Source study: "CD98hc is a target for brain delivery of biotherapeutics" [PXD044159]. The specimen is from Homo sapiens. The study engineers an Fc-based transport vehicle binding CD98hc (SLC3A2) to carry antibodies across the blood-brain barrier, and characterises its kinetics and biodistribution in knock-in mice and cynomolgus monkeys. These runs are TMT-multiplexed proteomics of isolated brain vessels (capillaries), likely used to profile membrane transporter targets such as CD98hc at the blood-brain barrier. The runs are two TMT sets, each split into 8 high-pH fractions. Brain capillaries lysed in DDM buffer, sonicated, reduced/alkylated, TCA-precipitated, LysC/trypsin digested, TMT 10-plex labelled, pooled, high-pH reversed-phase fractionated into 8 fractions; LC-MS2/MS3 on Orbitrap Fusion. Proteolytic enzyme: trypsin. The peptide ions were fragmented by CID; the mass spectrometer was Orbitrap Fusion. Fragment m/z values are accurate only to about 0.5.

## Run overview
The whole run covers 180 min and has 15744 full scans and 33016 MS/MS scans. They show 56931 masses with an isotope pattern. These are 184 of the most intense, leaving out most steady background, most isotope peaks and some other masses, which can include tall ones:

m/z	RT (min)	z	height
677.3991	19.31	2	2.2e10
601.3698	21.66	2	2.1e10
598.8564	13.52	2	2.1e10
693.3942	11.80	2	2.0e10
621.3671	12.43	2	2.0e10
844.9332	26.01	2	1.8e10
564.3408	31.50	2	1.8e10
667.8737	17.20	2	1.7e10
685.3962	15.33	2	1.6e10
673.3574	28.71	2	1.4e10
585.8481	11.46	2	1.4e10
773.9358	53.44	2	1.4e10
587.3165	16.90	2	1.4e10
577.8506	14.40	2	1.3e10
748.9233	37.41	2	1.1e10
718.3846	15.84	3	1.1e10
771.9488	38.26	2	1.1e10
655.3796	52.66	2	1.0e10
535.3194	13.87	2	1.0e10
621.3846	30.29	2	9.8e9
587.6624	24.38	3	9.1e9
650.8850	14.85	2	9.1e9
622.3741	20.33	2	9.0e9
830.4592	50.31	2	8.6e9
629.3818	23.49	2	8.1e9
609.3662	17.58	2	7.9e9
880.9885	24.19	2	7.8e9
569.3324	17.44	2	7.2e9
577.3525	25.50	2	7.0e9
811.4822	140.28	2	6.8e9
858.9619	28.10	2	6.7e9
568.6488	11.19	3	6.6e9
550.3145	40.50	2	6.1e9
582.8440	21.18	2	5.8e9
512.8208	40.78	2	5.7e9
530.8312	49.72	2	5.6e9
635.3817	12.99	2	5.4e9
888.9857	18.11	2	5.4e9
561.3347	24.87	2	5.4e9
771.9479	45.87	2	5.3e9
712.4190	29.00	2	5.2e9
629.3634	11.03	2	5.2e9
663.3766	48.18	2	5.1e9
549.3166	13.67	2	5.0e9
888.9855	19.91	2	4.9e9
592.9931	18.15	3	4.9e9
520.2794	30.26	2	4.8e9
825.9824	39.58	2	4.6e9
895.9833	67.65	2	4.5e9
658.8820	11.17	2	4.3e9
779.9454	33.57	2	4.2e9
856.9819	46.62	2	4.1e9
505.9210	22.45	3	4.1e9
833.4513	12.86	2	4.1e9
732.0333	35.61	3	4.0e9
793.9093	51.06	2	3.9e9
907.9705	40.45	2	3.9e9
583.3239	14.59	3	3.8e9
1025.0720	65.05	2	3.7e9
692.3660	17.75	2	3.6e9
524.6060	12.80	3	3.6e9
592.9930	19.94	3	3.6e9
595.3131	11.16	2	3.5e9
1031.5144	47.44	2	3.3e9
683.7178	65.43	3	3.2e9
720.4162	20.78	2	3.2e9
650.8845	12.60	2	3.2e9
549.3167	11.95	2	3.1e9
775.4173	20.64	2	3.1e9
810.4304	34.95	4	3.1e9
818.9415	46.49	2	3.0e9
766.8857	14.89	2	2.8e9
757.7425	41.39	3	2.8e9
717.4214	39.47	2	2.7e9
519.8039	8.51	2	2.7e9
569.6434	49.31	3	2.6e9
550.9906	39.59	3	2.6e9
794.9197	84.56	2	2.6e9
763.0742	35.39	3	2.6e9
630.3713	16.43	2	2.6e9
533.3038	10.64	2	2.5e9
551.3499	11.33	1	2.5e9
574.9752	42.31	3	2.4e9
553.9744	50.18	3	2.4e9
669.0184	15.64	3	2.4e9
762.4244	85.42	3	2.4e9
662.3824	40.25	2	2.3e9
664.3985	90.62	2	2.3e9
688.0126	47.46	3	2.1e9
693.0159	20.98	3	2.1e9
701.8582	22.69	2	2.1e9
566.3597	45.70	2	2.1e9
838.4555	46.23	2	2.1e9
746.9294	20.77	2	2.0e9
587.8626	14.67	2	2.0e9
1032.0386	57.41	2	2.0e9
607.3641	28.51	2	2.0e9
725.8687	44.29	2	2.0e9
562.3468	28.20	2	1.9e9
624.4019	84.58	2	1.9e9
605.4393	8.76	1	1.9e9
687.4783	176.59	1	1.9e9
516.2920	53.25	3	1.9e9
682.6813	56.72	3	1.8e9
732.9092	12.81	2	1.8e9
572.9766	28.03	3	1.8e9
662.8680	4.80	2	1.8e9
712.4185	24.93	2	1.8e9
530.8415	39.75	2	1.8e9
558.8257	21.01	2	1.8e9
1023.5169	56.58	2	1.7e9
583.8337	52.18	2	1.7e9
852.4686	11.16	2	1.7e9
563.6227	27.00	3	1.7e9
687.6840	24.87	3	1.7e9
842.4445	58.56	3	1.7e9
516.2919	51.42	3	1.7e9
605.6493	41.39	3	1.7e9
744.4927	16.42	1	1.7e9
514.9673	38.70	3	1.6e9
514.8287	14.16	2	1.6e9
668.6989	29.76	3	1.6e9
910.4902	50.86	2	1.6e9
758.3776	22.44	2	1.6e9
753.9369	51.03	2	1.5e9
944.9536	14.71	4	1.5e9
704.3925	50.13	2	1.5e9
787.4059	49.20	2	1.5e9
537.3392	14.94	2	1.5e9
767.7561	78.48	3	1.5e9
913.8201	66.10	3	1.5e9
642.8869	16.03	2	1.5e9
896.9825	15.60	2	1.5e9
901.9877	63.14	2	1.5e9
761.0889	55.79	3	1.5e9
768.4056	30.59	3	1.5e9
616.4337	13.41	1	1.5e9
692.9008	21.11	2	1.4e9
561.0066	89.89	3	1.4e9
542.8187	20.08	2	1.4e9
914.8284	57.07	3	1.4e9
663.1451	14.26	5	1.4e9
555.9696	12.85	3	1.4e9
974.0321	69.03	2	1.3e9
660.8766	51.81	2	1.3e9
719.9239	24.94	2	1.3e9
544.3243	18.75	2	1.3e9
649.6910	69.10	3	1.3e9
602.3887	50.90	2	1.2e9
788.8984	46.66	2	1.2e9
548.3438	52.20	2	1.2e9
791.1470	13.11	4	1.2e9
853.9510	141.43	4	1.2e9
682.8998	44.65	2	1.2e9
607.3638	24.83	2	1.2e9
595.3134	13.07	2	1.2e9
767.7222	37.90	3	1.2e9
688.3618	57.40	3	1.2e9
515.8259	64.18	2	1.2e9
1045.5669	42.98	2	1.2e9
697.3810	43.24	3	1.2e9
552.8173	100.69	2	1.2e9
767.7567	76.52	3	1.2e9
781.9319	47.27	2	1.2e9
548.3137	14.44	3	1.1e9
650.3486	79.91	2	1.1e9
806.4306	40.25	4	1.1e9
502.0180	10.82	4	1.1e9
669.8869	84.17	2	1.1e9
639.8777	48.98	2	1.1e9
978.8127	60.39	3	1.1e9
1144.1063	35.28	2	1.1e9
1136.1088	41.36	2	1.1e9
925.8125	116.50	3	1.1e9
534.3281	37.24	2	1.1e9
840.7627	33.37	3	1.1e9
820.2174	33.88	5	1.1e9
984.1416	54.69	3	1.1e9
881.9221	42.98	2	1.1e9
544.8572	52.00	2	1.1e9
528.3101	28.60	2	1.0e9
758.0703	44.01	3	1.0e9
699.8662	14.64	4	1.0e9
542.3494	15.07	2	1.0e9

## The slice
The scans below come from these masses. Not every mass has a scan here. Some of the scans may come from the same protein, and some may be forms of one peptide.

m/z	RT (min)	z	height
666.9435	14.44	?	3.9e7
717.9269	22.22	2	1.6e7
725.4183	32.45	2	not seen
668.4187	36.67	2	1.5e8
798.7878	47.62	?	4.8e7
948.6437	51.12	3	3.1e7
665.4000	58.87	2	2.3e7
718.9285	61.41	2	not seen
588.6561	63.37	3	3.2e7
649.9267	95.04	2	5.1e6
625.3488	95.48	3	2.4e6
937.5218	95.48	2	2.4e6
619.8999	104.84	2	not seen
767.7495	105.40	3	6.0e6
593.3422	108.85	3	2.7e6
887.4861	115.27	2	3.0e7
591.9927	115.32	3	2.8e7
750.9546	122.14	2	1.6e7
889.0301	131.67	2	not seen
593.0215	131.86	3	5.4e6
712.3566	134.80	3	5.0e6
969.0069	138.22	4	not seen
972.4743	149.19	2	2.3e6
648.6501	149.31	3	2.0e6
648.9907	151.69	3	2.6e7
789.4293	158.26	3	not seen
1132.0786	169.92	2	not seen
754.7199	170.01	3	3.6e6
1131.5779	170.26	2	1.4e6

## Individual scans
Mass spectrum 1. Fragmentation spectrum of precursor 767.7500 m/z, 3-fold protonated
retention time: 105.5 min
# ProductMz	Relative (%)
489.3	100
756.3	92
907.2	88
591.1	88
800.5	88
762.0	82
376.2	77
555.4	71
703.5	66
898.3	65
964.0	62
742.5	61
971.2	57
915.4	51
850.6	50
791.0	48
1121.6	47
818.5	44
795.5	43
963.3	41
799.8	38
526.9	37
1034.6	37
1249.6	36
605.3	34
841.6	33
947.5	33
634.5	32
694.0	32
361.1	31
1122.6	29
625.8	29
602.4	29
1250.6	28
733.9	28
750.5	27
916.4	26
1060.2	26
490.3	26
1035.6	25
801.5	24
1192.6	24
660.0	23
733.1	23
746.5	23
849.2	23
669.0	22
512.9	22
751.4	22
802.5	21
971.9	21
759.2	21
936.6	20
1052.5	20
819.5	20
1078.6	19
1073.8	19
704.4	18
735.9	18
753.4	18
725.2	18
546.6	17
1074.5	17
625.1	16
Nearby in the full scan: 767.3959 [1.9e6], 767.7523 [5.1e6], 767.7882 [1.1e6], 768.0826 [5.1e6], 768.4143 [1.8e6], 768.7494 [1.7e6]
Peak labels: 376.2 -> y1, 489.3 -> y2, 602.4 -> y3, 703.5 -> y4, 818.5 -> y5, 947.5 -> y6, 1034.6 -> y7, 1121.6 -> y8, 1192.6 -> y9, 1249.6 -> y10, 694.0 -> y11^2, 800.5 -> y13^2, 849.2 -> y14^2, 971.2 -> y16^2, 361.1 -> b1, 605.3 -> b3, 915.4 -> b6, 1052.5 -> b7, 526.9 -> b7^2, 555.4 -> b8^2, 591.1 -> b9^2, 634.5 -> b10^2, 742.5 -> b12^2, 799.8 -> b13^2, 850.6 -> b14^2, 907.2 -> b15^2, 963.3 -> b16^2, 669.0 -> b11-H2O^2, 733.9 -> b12-NH3^2 or b12-H2O^2, 762.0 -> parent-H2O^3, 490.3 -> y2 M+1, 704.4 -> y4 M+1, 819.5 -> y5 M+1, 916.4 -> b6 M+1, 1035.6 -> y7 M+1, 1122.6 -> y8 M+1, 1250.6 -> y10 M+1
Assignment: [TMT6plex]-MPFPVNHGASSEDTLLK[TMT6plex], 99%

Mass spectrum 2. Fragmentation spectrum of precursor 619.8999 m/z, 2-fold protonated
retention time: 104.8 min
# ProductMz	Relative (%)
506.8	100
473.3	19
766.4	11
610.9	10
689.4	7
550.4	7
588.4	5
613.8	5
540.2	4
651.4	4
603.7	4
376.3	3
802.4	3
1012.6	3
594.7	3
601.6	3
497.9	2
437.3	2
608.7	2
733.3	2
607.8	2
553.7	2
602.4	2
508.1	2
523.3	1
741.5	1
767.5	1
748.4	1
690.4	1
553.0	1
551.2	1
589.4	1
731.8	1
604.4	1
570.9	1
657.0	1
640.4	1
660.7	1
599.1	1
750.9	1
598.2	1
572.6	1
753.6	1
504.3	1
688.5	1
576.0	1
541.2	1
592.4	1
Peak labels: 376.3 -> y1, 473.3 -> y2, 588.4 -> y3, 689.4 -> y4, 802.4 -> y5, 1012.6 -> y7, 506.8 -> y7^2, 550.4 -> b5, 651.4 -> b6, 766.4 -> b7, 497.9 -> y7-H2O^2, 610.9 -> parent-H2O^2, 551.2 -> b5 M+1, 589.4 -> y3 M+1, 690.4 -> y4 M+1, 767.5 -> b7 M+1
Assignment: IIPLLTDPK[TMT6plex], 99%

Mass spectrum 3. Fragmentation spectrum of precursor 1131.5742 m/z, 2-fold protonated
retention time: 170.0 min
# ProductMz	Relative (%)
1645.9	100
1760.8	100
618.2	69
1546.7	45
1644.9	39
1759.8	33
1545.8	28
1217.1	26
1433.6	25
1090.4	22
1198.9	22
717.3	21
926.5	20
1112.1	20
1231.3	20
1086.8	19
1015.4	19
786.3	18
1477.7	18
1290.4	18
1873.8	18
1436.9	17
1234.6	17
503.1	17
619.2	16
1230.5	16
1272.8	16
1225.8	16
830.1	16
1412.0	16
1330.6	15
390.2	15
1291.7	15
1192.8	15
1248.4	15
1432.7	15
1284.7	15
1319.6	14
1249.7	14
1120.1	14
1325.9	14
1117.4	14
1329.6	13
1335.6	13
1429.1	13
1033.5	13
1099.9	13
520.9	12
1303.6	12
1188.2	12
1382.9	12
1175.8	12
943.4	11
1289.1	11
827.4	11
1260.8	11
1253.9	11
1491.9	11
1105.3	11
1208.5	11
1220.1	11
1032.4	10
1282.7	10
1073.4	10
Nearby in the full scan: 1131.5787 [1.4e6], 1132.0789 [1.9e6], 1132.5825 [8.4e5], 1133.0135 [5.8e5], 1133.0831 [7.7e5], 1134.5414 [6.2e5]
Peak labels: 618.2 -> y5, 717.3 -> y6, 943.4 -> y8, 1329.6 -> y12, 1759.8 -> y16, 390.2 -> b1, 786.3 -> b5, 1032.4 -> b7, 1319.6 -> b10, 1432.7 -> b11, 1545.8 -> b12, 1644.9 -> b13, 926.5 -> y8-NH3, 503.1 -> y4-H2O or b2, 1230.5 -> y11 or b9-H2O, 619.2 -> y5 M+1
Assignment: [TMT6plex]-C[Carbamidomethyl]LPGEFVSEALLVPEGC[Carbamidomethyl]R, 99%

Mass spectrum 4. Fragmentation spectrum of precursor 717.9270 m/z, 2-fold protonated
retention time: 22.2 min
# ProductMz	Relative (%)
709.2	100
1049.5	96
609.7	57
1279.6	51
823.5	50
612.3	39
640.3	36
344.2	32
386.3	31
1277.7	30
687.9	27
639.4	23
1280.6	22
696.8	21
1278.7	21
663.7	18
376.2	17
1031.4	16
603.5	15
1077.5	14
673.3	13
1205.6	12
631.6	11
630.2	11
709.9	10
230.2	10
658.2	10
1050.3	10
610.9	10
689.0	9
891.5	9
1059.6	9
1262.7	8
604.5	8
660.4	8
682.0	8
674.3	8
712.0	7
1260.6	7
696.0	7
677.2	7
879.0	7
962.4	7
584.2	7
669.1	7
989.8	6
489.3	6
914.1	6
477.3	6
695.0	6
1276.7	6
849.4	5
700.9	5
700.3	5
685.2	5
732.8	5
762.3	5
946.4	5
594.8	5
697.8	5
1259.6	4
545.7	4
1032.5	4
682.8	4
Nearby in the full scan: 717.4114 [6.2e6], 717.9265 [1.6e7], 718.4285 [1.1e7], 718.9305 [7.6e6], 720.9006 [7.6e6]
Peak labels: 376.2 -> y1, 489.3 -> y2, 603.5 -> y3, 823.5 -> y5, 1049.5 -> y7, 386.3 -> b1, 612.3 -> b3, 946.4 -> b6, 1059.6 -> b7, 1031.4 -> y7-H2O or a7, 709.2 -> parent-H2O^2, 709.9 -> parent-NH3^2, 604.5 -> y3 M+1
Assignment: [TMT6plex]-RPEGYNLK[TMT6plex], 75%; alternatively something unlisted, 25%

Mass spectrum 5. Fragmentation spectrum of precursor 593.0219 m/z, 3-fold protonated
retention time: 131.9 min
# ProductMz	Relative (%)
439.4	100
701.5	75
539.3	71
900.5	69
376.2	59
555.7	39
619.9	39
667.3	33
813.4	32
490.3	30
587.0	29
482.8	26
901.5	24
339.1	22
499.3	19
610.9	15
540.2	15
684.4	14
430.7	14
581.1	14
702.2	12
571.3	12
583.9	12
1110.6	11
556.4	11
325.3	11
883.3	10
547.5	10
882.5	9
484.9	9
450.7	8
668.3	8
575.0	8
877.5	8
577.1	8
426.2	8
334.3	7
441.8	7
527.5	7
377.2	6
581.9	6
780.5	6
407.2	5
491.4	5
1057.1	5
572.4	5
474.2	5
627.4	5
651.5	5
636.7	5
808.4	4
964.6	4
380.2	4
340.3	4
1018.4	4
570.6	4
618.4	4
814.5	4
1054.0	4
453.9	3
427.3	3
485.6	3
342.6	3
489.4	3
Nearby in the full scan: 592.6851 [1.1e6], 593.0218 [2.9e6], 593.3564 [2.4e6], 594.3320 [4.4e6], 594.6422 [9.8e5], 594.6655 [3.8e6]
Peak labels: 376.2 -> y1, 539.3 -> y2, 667.3 -> y3, 780.5 -> y4, 877.5 -> y5, 439.4 -> y5^2, 964.6 -> y6, 482.8 -> y6^2, 547.5 -> y7^2, 571.3 -> b3, 684.4 -> b4, 813.4 -> b5, 407.2 -> b5^2, 900.5 -> b6, 450.7 -> b6^2, 499.3 -> b7^2, 1110.6 -> b8, 555.7 -> b8^2, 619.9 -> b9^2, 701.5 -> b10^2, 882.5 -> b6-H2O, 441.8 -> b6-H2O^2, 490.3 -> b7-H2O^2, 610.9 -> b9-H2O^2, 587.0 -> parent-H2O^3, 377.2 -> y1 M+1, 540.2 -> y2 M+1, 572.4 -> b3 M+1, 668.3 -> y3 M+1, 814.5 -> b5 M+1, 901.5 -> b6 M+1
Assignment: [TMT6plex]-ELVIESPLQYK[TMT6plex], 99%

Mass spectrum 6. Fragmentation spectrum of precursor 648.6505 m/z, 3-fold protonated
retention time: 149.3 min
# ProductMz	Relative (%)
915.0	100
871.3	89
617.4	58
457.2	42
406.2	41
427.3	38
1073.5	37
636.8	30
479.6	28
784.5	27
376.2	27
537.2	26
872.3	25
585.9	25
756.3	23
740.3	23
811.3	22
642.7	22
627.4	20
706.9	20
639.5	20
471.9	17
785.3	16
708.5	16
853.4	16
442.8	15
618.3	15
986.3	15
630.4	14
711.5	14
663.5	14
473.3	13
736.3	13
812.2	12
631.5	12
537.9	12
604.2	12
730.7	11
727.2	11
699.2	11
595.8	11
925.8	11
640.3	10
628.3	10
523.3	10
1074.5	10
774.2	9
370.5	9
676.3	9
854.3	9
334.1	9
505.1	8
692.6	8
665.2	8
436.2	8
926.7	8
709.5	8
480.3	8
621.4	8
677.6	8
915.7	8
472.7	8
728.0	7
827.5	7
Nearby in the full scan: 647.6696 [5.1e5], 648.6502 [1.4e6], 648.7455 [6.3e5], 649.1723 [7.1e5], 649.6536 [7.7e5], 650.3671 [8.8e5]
Peak labels: 774.2 -> y8, 986.3 -> y10, 457.2 -> b3, 740.3 -> b5, 811.3 -> b6, 406.2 -> b6^2, 1073.5 -> b8, 537.2 -> b8^2, 585.9 -> b9^2, 915.0 -> b16^2, 871.3 -> y9 or b15^2, 642.7 -> parent-H2O^3, 812.2 -> b6 M+1, 1074.5 -> b8 M+1
Assignment: [TMT6plex]-GAVPWAFDPPGSDTNSP, 90%

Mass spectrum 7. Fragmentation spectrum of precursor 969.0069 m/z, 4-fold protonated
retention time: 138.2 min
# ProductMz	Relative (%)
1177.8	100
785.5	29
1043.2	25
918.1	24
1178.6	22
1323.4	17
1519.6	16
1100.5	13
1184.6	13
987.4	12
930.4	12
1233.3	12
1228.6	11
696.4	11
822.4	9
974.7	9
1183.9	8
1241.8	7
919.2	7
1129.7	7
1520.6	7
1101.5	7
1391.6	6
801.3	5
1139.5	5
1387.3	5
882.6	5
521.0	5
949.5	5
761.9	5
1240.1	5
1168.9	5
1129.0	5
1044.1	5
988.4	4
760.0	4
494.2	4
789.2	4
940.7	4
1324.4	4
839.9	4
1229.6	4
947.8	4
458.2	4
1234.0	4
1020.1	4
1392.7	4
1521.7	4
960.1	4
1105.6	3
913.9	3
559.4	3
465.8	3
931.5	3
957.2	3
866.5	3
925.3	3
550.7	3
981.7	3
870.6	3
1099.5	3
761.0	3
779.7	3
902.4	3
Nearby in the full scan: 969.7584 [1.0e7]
Peak labels: 760.0 -> y14^2, 839.9 -> y15^2, 918.1 -> y17^2, 974.7 -> y18^2, 1043.2 -> y19^2, 1129.0 -> y21^2, 785.5 -> y22^3, 1241.8 -> y23^2, 1387.3 -> y25^2, 458.2 -> b2, 801.3 -> b6, 930.4 -> b7, 987.4 -> b8, 1228.6 -> b10, 1391.6 -> b11, 696.4 -> b11^2, 1519.6 -> b12, 1020.1 -> b17^2, 902.4 -> a7, 822.4 -> y23-H2O^3 or y23-NH3^3, 1100.5 -> b9 or y20^2, 1323.4 -> y24^2 or b23-H2O^2, 931.5 -> b7 M+1, 988.4 -> b8 M+1, 1229.6 -> b10 M+1, 1392.7 -> b11 M+1, 1520.6 -> b12 M+1
Assignment: [TMT6plex]-LDTGGQEGLQYQPGDHIGVC[Carbamidomethyl]PPNRPGLVEALLSR, 99%

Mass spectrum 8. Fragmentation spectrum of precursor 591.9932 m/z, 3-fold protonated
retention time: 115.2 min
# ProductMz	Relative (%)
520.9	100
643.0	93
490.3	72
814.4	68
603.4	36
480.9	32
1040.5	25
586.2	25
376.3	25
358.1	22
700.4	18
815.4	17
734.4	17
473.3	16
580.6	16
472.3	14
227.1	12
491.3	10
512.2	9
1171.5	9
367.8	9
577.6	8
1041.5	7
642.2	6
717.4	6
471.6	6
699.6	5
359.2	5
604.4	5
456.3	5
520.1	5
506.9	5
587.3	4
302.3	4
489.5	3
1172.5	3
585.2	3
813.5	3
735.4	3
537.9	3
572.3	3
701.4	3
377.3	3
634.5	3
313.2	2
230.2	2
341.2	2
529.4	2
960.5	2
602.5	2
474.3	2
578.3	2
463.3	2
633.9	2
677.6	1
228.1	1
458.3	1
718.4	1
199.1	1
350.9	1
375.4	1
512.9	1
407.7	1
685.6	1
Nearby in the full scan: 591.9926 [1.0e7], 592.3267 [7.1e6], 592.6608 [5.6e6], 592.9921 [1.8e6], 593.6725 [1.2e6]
Peak labels: 376.3 -> y1, 490.3 -> y2, 603.4 -> y3, 302.3 -> y3^2, 734.4 -> y4, 367.8 -> y4^2, 960.5 -> y6, 480.9 -> y6^2, 537.9 -> y7^2, 587.3 -> b3, 700.4 -> b4, 814.4 -> b5, 456.3 -> b6^2, 1040.5 -> b7, 520.9 -> b7^2, 1171.5 -> b8, 643.0 -> b9^2, 473.3 -> y2-NH3, 717.4 -> y4-NH3, 512.2 -> b7-H2O^2 or b7-NH3^2, 377.3 -> y1 M+1, 474.3 -> y2-NH3 M+1, 491.3 -> y2 M+1, 604.4 -> y3 M+1, 701.4 -> b4 M+1, 718.4 -> y4-NH3 M+1, 735.4 -> y4 M+1, 815.4 -> b5 M+1, 1041.5 -> b7 M+1, 1172.5 -> b8 M+1
Assignment: [TMT6plex]-PMEINPEMLNK[TMT6plex], 99%

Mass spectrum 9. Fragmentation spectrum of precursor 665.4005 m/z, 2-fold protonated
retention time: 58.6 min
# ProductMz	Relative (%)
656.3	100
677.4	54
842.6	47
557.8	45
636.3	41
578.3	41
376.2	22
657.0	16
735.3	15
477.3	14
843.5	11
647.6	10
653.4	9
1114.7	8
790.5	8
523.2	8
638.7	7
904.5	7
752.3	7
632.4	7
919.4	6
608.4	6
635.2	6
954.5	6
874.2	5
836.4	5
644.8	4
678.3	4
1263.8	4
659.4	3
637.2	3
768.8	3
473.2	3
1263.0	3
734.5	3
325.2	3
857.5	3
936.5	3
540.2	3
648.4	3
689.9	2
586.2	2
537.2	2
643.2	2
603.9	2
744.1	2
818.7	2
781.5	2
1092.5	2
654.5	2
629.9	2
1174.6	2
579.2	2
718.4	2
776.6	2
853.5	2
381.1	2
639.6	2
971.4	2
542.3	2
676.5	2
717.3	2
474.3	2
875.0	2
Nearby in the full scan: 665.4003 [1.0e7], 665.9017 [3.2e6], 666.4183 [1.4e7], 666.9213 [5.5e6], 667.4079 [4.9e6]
Peak labels: 376.2 -> y1, 477.3 -> y2, 578.3 -> y3, 677.4 -> y4, 790.5 -> y5, 904.5 -> y6, 1114.7 -> y8, 557.8 -> y8^2, 540.2 -> b5, 653.4 -> b6, 752.3 -> b7, 853.5 -> b8, 954.5 -> b9, 659.4 -> y4-H2O, 523.2 -> b5-NH3, 636.3 -> b6-NH3, 734.5 -> b7-H2O, 735.3 -> b7-NH3, 836.4 -> b8-NH3, 936.5 -> b9-H2O, 656.3 -> parent-H2O^2, 579.2 -> y3 M+1, 637.2 -> b6-NH3 M+1, 654.5 -> b6 M+1, 678.3 -> y4 M+1
Assignment: QSPINIVTTK[TMT6plex], 99%

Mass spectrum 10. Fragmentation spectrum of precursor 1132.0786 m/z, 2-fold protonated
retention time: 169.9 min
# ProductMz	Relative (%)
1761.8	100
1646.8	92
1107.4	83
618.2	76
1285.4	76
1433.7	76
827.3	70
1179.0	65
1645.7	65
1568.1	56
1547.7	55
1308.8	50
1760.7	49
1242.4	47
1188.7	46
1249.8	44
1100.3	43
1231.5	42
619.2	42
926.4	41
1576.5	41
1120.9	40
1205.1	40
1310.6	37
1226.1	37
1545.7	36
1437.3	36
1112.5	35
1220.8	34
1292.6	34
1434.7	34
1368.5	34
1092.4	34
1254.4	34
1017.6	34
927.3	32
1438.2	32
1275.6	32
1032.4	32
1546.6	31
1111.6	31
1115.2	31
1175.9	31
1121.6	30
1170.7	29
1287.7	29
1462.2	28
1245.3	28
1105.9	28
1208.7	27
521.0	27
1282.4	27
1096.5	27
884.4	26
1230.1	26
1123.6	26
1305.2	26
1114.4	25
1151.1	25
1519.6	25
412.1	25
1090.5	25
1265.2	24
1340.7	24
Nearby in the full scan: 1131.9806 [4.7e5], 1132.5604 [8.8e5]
Peak labels: 521.0 -> y4, 618.2 -> y5, 1032.4 -> b7, 1545.7 -> b12, 1123.6 -> parent-NH3^2, 1546.6 -> b12 M+1
Assignment: [TMT6plex]-C[Carbamidomethyl]LPGEFVSEALLVPEGC[Carbamidomethyl]R isolated at M+1, 40%; alternatively [TMT6plex]-ETRTTGPSADGSGTTGPSVVR isolated at M+1, 5%; alternatively something unlisted, 55%
The fragments do not clearly separate these candidates.

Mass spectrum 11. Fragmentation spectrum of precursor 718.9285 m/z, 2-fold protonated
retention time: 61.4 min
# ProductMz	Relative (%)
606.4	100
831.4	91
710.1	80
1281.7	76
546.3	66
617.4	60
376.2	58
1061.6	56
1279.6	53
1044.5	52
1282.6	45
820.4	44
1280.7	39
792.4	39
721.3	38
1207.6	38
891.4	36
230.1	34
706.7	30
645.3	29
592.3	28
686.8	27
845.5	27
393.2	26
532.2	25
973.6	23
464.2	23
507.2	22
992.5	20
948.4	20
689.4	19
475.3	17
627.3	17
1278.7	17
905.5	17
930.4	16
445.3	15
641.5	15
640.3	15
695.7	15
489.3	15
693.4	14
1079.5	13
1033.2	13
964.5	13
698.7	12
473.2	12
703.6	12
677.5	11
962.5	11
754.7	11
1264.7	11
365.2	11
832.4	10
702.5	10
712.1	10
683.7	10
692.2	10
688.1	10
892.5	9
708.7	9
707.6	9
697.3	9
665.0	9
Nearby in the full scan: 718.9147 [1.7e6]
Peak labels: 376.2 -> y1, 489.3 -> y2, 546.3 -> y3, 617.4 -> y4, 845.5 -> y6, 973.6 -> y7, 1044.5 -> y8, 393.2 -> b1, 464.2 -> b2, 592.3 -> b3, 721.3 -> b4, 820.4 -> b5, 891.4 -> b6, 948.4 -> b7, 1061.6 -> b8, 930.4 -> b7-H2O, 365.2 -> a1, 693.4 -> a4, 710.1 -> parent-H2O^2, 892.5 -> b6 M+1
Assignment: [TMT6plex]-YAQEVAGLK[TMT6plex], 99%

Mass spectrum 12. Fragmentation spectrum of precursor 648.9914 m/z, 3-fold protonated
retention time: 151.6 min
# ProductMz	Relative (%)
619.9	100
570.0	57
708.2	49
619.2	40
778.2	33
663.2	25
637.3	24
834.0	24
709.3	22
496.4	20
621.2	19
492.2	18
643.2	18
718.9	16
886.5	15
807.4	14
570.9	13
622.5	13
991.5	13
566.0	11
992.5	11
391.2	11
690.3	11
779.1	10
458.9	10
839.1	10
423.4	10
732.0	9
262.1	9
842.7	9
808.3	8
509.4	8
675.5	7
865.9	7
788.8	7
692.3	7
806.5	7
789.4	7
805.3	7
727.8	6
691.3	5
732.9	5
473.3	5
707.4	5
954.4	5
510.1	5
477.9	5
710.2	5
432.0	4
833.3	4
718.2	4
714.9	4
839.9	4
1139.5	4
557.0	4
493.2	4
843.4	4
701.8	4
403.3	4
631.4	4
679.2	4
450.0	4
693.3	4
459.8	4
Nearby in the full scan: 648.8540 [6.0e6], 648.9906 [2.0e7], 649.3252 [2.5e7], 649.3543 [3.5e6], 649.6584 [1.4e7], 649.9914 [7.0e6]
Peak labels: 262.1 -> y2, 391.2 -> y3, 492.2 -> y4, 621.2 -> y5, 708.2 -> y6, 807.4 -> y7, 954.4 -> y8, 477.9 -> y8^2, 692.3 -> b4, 805.3 -> b5, 991.5 -> b7, 496.4 -> b7^2, 570.0 -> b8^2, 619.2 -> b9^2, 663.2 -> b10^2, 778.2 -> b12^2, 842.7 -> b13^2, 690.3 -> y6-H2O, 643.2 -> parent-H2O^3, 493.2 -> y4 M+1, 693.3 -> b4 M+1, 709.3 -> y6 M+1, 808.3 -> y7 M+1
Assignment: [TMT6plex]-FSPMLGEFVSETESR, 99%

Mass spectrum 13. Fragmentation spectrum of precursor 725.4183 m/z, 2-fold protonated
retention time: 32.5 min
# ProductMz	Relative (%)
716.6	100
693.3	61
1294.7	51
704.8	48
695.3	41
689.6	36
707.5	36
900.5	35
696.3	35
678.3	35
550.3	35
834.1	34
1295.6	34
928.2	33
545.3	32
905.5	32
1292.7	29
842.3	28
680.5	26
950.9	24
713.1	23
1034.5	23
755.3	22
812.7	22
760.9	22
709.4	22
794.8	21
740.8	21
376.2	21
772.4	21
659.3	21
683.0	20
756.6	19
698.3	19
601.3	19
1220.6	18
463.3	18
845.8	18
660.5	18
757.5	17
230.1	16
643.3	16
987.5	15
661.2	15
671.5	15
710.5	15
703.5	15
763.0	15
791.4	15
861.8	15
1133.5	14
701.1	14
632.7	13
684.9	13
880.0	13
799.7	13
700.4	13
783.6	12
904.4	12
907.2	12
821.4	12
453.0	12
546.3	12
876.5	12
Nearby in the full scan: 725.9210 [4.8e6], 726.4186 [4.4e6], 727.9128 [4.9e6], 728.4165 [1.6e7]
Peak labels: 376.2 -> y1, 463.3 -> y2, 550.3 -> y3, 678.3 -> y4, 791.4 -> y5, 905.5 -> y6, 1034.5 -> y7, 1133.5 -> y8, 545.3 -> b3, 659.3 -> b4, 772.4 -> b5, 900.5 -> b6, 987.5 -> b7, 716.6 -> parent-H2O^2, 546.3 -> b3 M+1
Assignment: [TMT6plex]-SVENLQSSK[TMT6plex], 99%

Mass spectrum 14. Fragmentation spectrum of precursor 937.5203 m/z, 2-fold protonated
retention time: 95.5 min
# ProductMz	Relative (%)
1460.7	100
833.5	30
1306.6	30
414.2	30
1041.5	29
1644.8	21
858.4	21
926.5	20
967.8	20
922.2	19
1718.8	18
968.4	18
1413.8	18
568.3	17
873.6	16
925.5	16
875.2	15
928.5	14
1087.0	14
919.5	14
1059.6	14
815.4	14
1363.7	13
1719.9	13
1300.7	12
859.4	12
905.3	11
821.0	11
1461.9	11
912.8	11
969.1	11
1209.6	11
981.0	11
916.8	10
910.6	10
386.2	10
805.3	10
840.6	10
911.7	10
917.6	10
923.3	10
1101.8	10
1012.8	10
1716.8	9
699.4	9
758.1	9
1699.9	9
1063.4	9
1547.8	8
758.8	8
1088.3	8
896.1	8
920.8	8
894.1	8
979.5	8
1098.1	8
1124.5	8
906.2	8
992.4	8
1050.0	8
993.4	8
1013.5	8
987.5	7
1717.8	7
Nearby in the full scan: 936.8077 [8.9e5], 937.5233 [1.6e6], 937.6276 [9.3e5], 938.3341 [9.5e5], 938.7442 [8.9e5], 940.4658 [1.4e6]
Peak labels: 1209.6 -> y11, 1306.6 -> y12, 1363.7 -> y13, 1460.7 -> y14, 1547.8 -> y15, 414.2 -> b2, 568.3 -> b4, 833.5 -> b7, 1059.6 -> b9, 1300.7 -> b11, 1413.8 -> b12, 1699.9 -> b15, 386.2 -> a2, 815.4 -> y7 or b7-H2O, 1041.5 -> y9 or b9-H2O, 928.5 -> parent-H2O^2, 1461.9 -> y14 M+1
Assignment: [TMT6plex]-PSPGPPAPEQLLSQAR, 99%

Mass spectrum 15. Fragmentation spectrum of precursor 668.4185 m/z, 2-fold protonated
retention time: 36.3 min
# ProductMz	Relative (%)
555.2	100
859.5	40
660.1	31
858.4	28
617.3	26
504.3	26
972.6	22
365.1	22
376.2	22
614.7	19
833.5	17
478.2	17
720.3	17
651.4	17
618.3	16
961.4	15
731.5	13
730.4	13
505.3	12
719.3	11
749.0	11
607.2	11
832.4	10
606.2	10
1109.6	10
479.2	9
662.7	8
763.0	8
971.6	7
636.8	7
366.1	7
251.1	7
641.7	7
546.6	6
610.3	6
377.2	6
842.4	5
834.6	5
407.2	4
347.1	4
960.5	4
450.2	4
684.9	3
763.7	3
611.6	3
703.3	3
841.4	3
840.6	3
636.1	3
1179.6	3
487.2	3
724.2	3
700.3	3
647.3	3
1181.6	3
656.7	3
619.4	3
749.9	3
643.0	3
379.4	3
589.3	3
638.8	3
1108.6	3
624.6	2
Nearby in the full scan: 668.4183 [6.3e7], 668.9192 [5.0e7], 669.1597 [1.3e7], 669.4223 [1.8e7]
Peak labels: 376.2 -> y1, 504.3 -> y2, 617.3 -> y3, 730.4 -> y4, 858.4 -> y5, 971.6 -> y6, 1108.6 -> y7, 555.2 -> y7^2, 365.1 -> b3, 478.2 -> b4, 606.2 -> b5, 719.3 -> b6, 832.4 -> b7, 960.5 -> b8, 487.2 -> y2-NH3, 841.4 -> y5-NH3, 347.1 -> b3-H2O, 589.3 -> b5-NH3, 450.2 -> a4, 366.1 -> b3 M+1, 377.2 -> y1 M+1
Assignment: VQHIQLLQK[TMT6plex], 99%

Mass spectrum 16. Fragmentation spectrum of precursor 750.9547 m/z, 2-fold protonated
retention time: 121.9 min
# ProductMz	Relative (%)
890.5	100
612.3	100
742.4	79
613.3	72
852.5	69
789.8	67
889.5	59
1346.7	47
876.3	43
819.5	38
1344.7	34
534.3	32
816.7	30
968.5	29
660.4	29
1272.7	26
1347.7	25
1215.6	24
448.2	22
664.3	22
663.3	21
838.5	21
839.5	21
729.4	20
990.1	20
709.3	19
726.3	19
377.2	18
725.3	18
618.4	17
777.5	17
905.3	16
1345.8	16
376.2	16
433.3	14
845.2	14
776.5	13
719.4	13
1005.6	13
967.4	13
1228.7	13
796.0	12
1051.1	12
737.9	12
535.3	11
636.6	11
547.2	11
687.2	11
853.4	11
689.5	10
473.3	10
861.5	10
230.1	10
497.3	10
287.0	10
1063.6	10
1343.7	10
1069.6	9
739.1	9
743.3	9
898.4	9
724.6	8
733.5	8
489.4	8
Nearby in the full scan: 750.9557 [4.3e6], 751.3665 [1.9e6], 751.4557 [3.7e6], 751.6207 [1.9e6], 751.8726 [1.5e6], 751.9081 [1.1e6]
Peak labels: 376.2 -> y1, 433.3 -> y2, 534.3 -> y3, 663.3 -> y4, 776.5 -> y5, 889.5 -> y6, 287.0 -> b1, 497.3 -> b3, 612.3 -> b4, 725.3 -> b5, 838.5 -> b6, 967.4 -> b7, 535.3 -> y3 M+1
Assignment: [TMT6plex]-GPLDLIETGK[TMT6plex], 99%

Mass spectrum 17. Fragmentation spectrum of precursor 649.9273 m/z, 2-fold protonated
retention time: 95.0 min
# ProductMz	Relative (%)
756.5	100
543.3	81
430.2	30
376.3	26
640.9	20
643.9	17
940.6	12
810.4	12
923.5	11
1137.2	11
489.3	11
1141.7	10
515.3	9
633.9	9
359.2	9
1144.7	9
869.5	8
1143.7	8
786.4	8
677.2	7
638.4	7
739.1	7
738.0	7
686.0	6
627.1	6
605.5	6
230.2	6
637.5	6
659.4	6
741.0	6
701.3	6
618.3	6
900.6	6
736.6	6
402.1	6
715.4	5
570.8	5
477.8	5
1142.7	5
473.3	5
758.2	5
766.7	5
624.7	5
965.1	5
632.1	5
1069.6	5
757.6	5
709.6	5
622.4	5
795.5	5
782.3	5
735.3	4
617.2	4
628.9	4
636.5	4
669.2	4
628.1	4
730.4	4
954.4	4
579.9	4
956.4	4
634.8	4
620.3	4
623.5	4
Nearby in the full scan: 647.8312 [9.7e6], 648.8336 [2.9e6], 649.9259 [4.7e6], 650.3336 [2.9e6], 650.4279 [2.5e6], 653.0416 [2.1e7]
Peak labels: 376.3 -> y1, 489.3 -> y2, 659.4 -> y4, 756.5 -> y5, 869.5 -> y6, 940.6 -> y7, 359.2 -> b1, 430.2 -> b2, 543.3 -> b3, 810.4 -> b6, 923.5 -> b7, 622.4 -> b4-H2O, 515.3 -> a3, 640.9 -> parent-H2O^2, 757.6 -> y5 M+1
Assignment: [TMT6plex]-EALPGIIK[TMT6plex], 99%

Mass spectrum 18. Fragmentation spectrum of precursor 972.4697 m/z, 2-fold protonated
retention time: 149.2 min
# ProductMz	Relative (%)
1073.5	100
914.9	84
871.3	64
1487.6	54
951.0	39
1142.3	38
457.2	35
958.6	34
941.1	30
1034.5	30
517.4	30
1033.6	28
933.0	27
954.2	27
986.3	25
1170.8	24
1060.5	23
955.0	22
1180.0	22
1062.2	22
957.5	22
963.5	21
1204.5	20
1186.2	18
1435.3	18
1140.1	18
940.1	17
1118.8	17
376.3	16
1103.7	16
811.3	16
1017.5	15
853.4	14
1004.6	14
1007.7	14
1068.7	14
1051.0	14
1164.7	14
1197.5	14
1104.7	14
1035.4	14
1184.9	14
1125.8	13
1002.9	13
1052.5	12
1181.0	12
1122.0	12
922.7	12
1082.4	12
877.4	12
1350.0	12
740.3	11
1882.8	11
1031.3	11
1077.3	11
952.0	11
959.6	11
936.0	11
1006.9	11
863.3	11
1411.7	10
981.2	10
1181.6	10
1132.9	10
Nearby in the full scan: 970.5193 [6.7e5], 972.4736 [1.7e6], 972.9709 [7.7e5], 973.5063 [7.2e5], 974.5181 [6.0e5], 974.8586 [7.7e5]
Same neutral mass as scan 6, at another charge and at about the same time. Recurring here: that scan's b3, b5, b6, b8 and y10.
Peak labels: 871.3 -> y9, 986.3 -> y10, 1204.5 -> y12, 1487.6 -> y14, 457.2 -> b3, 740.3 -> b5, 811.3 -> b6, 958.6 -> b7, 1073.5 -> b8, 1411.7 -> b12, 963.5 -> parent-H2O^2, 959.6 -> b7 M+1
Assignment: [TMT6plex]-GAVPWAFDPPGSDTNSP, 90%

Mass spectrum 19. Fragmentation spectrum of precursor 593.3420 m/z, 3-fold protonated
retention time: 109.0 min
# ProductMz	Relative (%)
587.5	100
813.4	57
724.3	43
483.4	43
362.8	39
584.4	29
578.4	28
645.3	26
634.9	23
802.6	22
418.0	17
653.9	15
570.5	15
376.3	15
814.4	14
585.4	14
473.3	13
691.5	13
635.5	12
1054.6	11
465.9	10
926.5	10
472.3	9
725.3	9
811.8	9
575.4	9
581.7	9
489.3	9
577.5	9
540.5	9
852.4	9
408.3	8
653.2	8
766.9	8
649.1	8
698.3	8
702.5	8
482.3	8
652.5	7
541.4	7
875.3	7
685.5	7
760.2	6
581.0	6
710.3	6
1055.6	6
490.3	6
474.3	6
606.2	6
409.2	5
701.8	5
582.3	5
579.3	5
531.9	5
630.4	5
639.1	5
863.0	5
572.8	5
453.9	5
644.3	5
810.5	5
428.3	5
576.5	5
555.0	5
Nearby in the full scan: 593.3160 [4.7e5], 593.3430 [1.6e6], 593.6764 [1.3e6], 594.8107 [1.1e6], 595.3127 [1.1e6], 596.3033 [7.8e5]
Peak labels: 473.3 -> y4, 724.3 -> y6, 362.8 -> y6^2, 852.4 -> y7, 483.4 -> y8^2, 472.3 -> b2, 698.3 -> b4, 813.4 -> b5, 926.5 -> b6, 1054.6 -> b7, 710.3 -> b10^2, 766.9 -> b11^2, 802.6 -> b12^2, 474.3 -> y4 M+1, 725.3 -> y6 M+1, 814.4 -> b5 M+1, 1055.6 -> b7 M+1
Assignment: [TMT6plex]-LEILDLQHNNLAR, 99%

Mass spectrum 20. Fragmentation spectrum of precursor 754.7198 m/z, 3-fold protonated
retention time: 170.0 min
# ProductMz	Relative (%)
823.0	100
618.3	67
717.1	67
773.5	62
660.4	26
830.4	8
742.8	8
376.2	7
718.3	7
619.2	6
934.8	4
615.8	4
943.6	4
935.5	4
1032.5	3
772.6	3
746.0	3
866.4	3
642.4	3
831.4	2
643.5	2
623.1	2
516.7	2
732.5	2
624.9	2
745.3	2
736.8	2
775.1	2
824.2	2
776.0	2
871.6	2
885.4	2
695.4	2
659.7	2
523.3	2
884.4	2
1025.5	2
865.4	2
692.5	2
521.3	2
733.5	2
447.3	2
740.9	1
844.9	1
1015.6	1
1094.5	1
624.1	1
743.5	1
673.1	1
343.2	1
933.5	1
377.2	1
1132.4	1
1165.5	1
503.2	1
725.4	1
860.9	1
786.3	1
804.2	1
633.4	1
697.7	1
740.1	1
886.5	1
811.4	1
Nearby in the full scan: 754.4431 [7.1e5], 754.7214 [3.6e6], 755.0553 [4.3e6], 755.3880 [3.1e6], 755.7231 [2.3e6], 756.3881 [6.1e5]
Same neutral mass as scan 3, at another charge and at about the same time. Shared peaks include that scan's b7, y5 and y8.
Peak labels: 618.3 -> y5, 830.4 -> y7, 943.6 -> y8, 1032.5 -> b7, 624.9 -> b9^2, 660.4 -> b10^2, 717.1 -> b11^2, 773.5 -> b12^2, 823.0 -> b13^2, 619.2 -> y5 M+1, 831.4 -> y7 M+1
Assignment: [TMT6plex]-C[Carbamidomethyl]LPGEFVSEALLVPEGC[Carbamidomethyl]R, 99%

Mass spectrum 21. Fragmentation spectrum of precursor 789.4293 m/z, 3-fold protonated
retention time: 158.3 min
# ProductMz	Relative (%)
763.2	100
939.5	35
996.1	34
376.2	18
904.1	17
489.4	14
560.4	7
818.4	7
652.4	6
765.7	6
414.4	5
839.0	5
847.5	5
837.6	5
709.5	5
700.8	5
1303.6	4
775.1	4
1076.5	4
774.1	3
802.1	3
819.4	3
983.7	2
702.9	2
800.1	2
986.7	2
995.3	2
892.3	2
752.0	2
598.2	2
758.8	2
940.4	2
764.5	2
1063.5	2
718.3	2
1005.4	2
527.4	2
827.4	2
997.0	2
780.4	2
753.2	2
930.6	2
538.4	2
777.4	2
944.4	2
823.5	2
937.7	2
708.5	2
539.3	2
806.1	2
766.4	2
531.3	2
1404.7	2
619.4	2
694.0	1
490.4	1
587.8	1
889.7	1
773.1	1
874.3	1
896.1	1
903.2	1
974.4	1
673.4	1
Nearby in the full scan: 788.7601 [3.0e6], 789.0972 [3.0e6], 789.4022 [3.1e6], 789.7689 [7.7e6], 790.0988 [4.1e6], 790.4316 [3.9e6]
Peak labels: 376.2 -> y1, 489.4 -> y2, 560.4 -> y3, 1063.5 -> y7, 892.3 -> b6, 1076.5 -> b8, 1303.6 -> b10, 652.4 -> b10^2, 702.9 -> b11^2, 847.5 -> b13^2, 904.1 -> b14^2, 939.5 -> b15^2, 996.1 -> b16^2, 490.4 -> y2 M+1
Assignment: [TMT6plex]-ANYQADLANITC[Carbamidomethyl]EIAIK[TMT6plex], 90%

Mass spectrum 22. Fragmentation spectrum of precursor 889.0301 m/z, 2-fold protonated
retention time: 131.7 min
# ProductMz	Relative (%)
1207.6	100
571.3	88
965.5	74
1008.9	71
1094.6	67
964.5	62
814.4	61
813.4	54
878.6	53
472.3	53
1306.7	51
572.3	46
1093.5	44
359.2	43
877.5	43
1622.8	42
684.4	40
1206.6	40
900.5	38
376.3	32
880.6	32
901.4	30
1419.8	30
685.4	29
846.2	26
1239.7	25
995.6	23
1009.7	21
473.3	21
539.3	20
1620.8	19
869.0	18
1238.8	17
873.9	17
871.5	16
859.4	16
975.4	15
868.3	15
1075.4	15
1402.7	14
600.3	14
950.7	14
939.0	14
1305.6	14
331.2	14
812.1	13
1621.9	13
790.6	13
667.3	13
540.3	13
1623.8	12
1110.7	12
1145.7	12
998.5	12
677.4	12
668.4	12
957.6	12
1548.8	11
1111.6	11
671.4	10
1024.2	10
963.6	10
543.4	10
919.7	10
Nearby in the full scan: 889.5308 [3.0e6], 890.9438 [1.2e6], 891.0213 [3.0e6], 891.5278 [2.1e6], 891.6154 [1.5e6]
The same neutral mass as scan 5, in a different charge state and at about the same time. Recurring here: scan 5's b5, b6, b8, y1, y2, y3, y5 and y6.
Peak labels: 376.3 -> y1, 539.3 -> y2, 667.3 -> y3, 877.5 -> y5, 964.5 -> y6, 1093.5 -> y7, 1206.6 -> y8, 1305.6 -> y9, 359.2 -> b1, 472.3 -> b2, 571.3 -> b3, 684.4 -> b4, 813.4 -> b5, 900.5 -> b6, 1110.7 -> b8, 1238.8 -> b9, 331.2 -> a1, 543.4 -> a3, 473.3 -> b2 M+1, 1111.6 -> b8 M+1
Assignment: [TMT6plex]-ELVIESPLQYK[TMT6plex], 99%

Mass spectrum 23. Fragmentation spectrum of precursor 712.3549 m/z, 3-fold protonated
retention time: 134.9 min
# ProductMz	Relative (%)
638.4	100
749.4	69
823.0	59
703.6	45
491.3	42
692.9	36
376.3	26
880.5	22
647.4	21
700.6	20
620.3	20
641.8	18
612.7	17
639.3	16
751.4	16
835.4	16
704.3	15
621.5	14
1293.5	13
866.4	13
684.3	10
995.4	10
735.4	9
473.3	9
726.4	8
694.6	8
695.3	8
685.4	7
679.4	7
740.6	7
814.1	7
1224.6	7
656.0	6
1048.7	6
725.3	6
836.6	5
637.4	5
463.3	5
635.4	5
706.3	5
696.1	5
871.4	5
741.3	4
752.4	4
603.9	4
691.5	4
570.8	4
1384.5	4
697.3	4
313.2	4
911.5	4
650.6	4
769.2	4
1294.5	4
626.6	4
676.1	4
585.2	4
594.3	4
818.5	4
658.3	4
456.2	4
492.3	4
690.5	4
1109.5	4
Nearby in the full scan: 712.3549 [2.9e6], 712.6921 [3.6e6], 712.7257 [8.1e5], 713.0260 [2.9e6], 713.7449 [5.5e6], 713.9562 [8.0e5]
Peak labels: 376.3 -> y1, 491.3 -> y2, 638.4 -> y3, 751.4 -> y4, 911.5 -> y5, 570.8 -> y7^2, 635.4 -> y8^2, 866.4 -> b5, 995.4 -> b6, 1109.5 -> b7, 1224.6 -> b8, 612.7 -> b8^2, 1384.5 -> b9, 692.9 -> b9^2, 749.4 -> b10^2, 823.0 -> b11^2, 880.5 -> b12^2, 473.3 -> y2-H2O, 620.3 -> y3-H2O, 603.9 -> b8-H2O^2, 871.4 -> b12-H2O^2, 684.3 -> b9-H2O^2 or b9-NH3^2, 492.3 -> y2 M+1, 639.3 -> y3 M+1, 752.4 -> y4 M+1
Assignment: [TMT6plex]-LC[Carbamidomethyl]SLYENDC[Carbamidomethyl]IFDK[TMT6plex], 99%

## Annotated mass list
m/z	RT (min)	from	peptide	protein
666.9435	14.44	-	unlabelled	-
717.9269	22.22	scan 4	[TMT6plex]-RPEGYNLK[TMT6plex] (uncertain)	PPP2R2A (or a close relative), if the peptide is right
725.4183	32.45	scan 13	[TMT6plex]-SVENLQSSK[TMT6plex]	NOS3
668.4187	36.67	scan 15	VQHIQLLQK[TMT6plex]	FGA
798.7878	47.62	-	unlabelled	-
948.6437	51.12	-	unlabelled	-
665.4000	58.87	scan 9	QSPINIVTTK[TMT6plex]	CA4
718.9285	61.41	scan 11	[TMT6plex]-YAQEVAGLK[TMT6plex]	CLIP2
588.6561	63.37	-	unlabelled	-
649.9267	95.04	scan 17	[TMT6plex]-EALPGIIK[TMT6plex]	GALNT16
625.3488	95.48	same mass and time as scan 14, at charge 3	[TMT6plex]-PSPGPPAPEQLLSQAR	NOS3
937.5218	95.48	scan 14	[TMT6plex]-PSPGPPAPEQLLSQAR	NOS3
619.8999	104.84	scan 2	IIPLLTDPK[TMT6plex]	EPHX1
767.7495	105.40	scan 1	[TMT6plex]-MPFPVNHGASSEDTLLK[TMT6plex]	UCHL1
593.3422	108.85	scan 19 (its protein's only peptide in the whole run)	[TMT6plex]-LEILDLQHNNLAR	TLR3 (rests on one peptide)
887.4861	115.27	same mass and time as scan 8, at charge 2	[TMT6plex]-PMEINPEMLNK[TMT6plex]	UCHL1
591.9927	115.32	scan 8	[TMT6plex]-PMEINPEMLNK[TMT6plex]	UCHL1
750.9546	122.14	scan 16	[TMT6plex]-GPLDLIETGK[TMT6plex]	PHLDB1
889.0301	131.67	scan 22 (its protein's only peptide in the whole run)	[TMT6plex]-ELVIESPLQYK[TMT6plex]	DOCK9 (or a close relative) (rests on one peptide)
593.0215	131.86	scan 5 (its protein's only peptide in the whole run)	[TMT6plex]-ELVIESPLQYK[TMT6plex]	DOCK9 (or a close relative) (rests on one peptide)
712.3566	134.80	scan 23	[TMT6plex]-LC[Carbamidomethyl]SLYENDC[Carbamidomethyl]IFDK[TMT6plex]	PPP2R2A (or a close relative)
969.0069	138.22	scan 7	[TMT6plex]-LDTGGQEGLQYQPGDHIGVC[Carbamidomethyl]PPNRPGLVEALLSR	NOS3
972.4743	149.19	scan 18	[TMT6plex]-GAVPWAFDPPGSDTNSP	NOS3
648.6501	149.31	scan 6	[TMT6plex]-GAVPWAFDPPGSDTNSP	NOS3
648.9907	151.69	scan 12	[TMT6plex]-FSPMLGEFVSETESR	FGA
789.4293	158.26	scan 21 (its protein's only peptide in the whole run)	[TMT6plex]-ANYQADLANITC[Carbamidomethyl]EIAIK[TMT6plex]	KIF21A (rests on one peptide)
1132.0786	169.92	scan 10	[TMT6plex]-C[Carbamidomethyl]LPGEFVSEALLVPEGC[Carbamidomethyl]R isolated at M+1 (only a guess)	APLP1, if the peptide is right
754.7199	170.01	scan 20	[TMT6plex]-C[Carbamidomethyl]LPGEFVSEALLVPEGC[Carbamidomethyl]R	APLP1
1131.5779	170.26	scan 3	[TMT6plex]-C[Carbamidomethyl]LPGEFVSEALLVPEGC[Carbamidomethyl]R	APLP1

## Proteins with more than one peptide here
- Scans 1 and 8: 2 peptides of Ubiquitin carboxyl-terminal hydrolase isozyme L1 (UCHL1, P09936). These scans cover residues 5-15 and 179-195 of its 223 residues.
- Scans 6, 7, 13, 14 and 18: 4 peptides of Nitric oxide synthase 3 (NOS3, P29474). These scans cover residues 113-128, 765-773, 783-816 and 1187-1203 of its 1203 residues.
- Scans 12 and 15: 2 peptides of Fibrinogen alpha chain (FGA, P02671). These scans cover residues 149-157 and 533-547 of its 866 residues.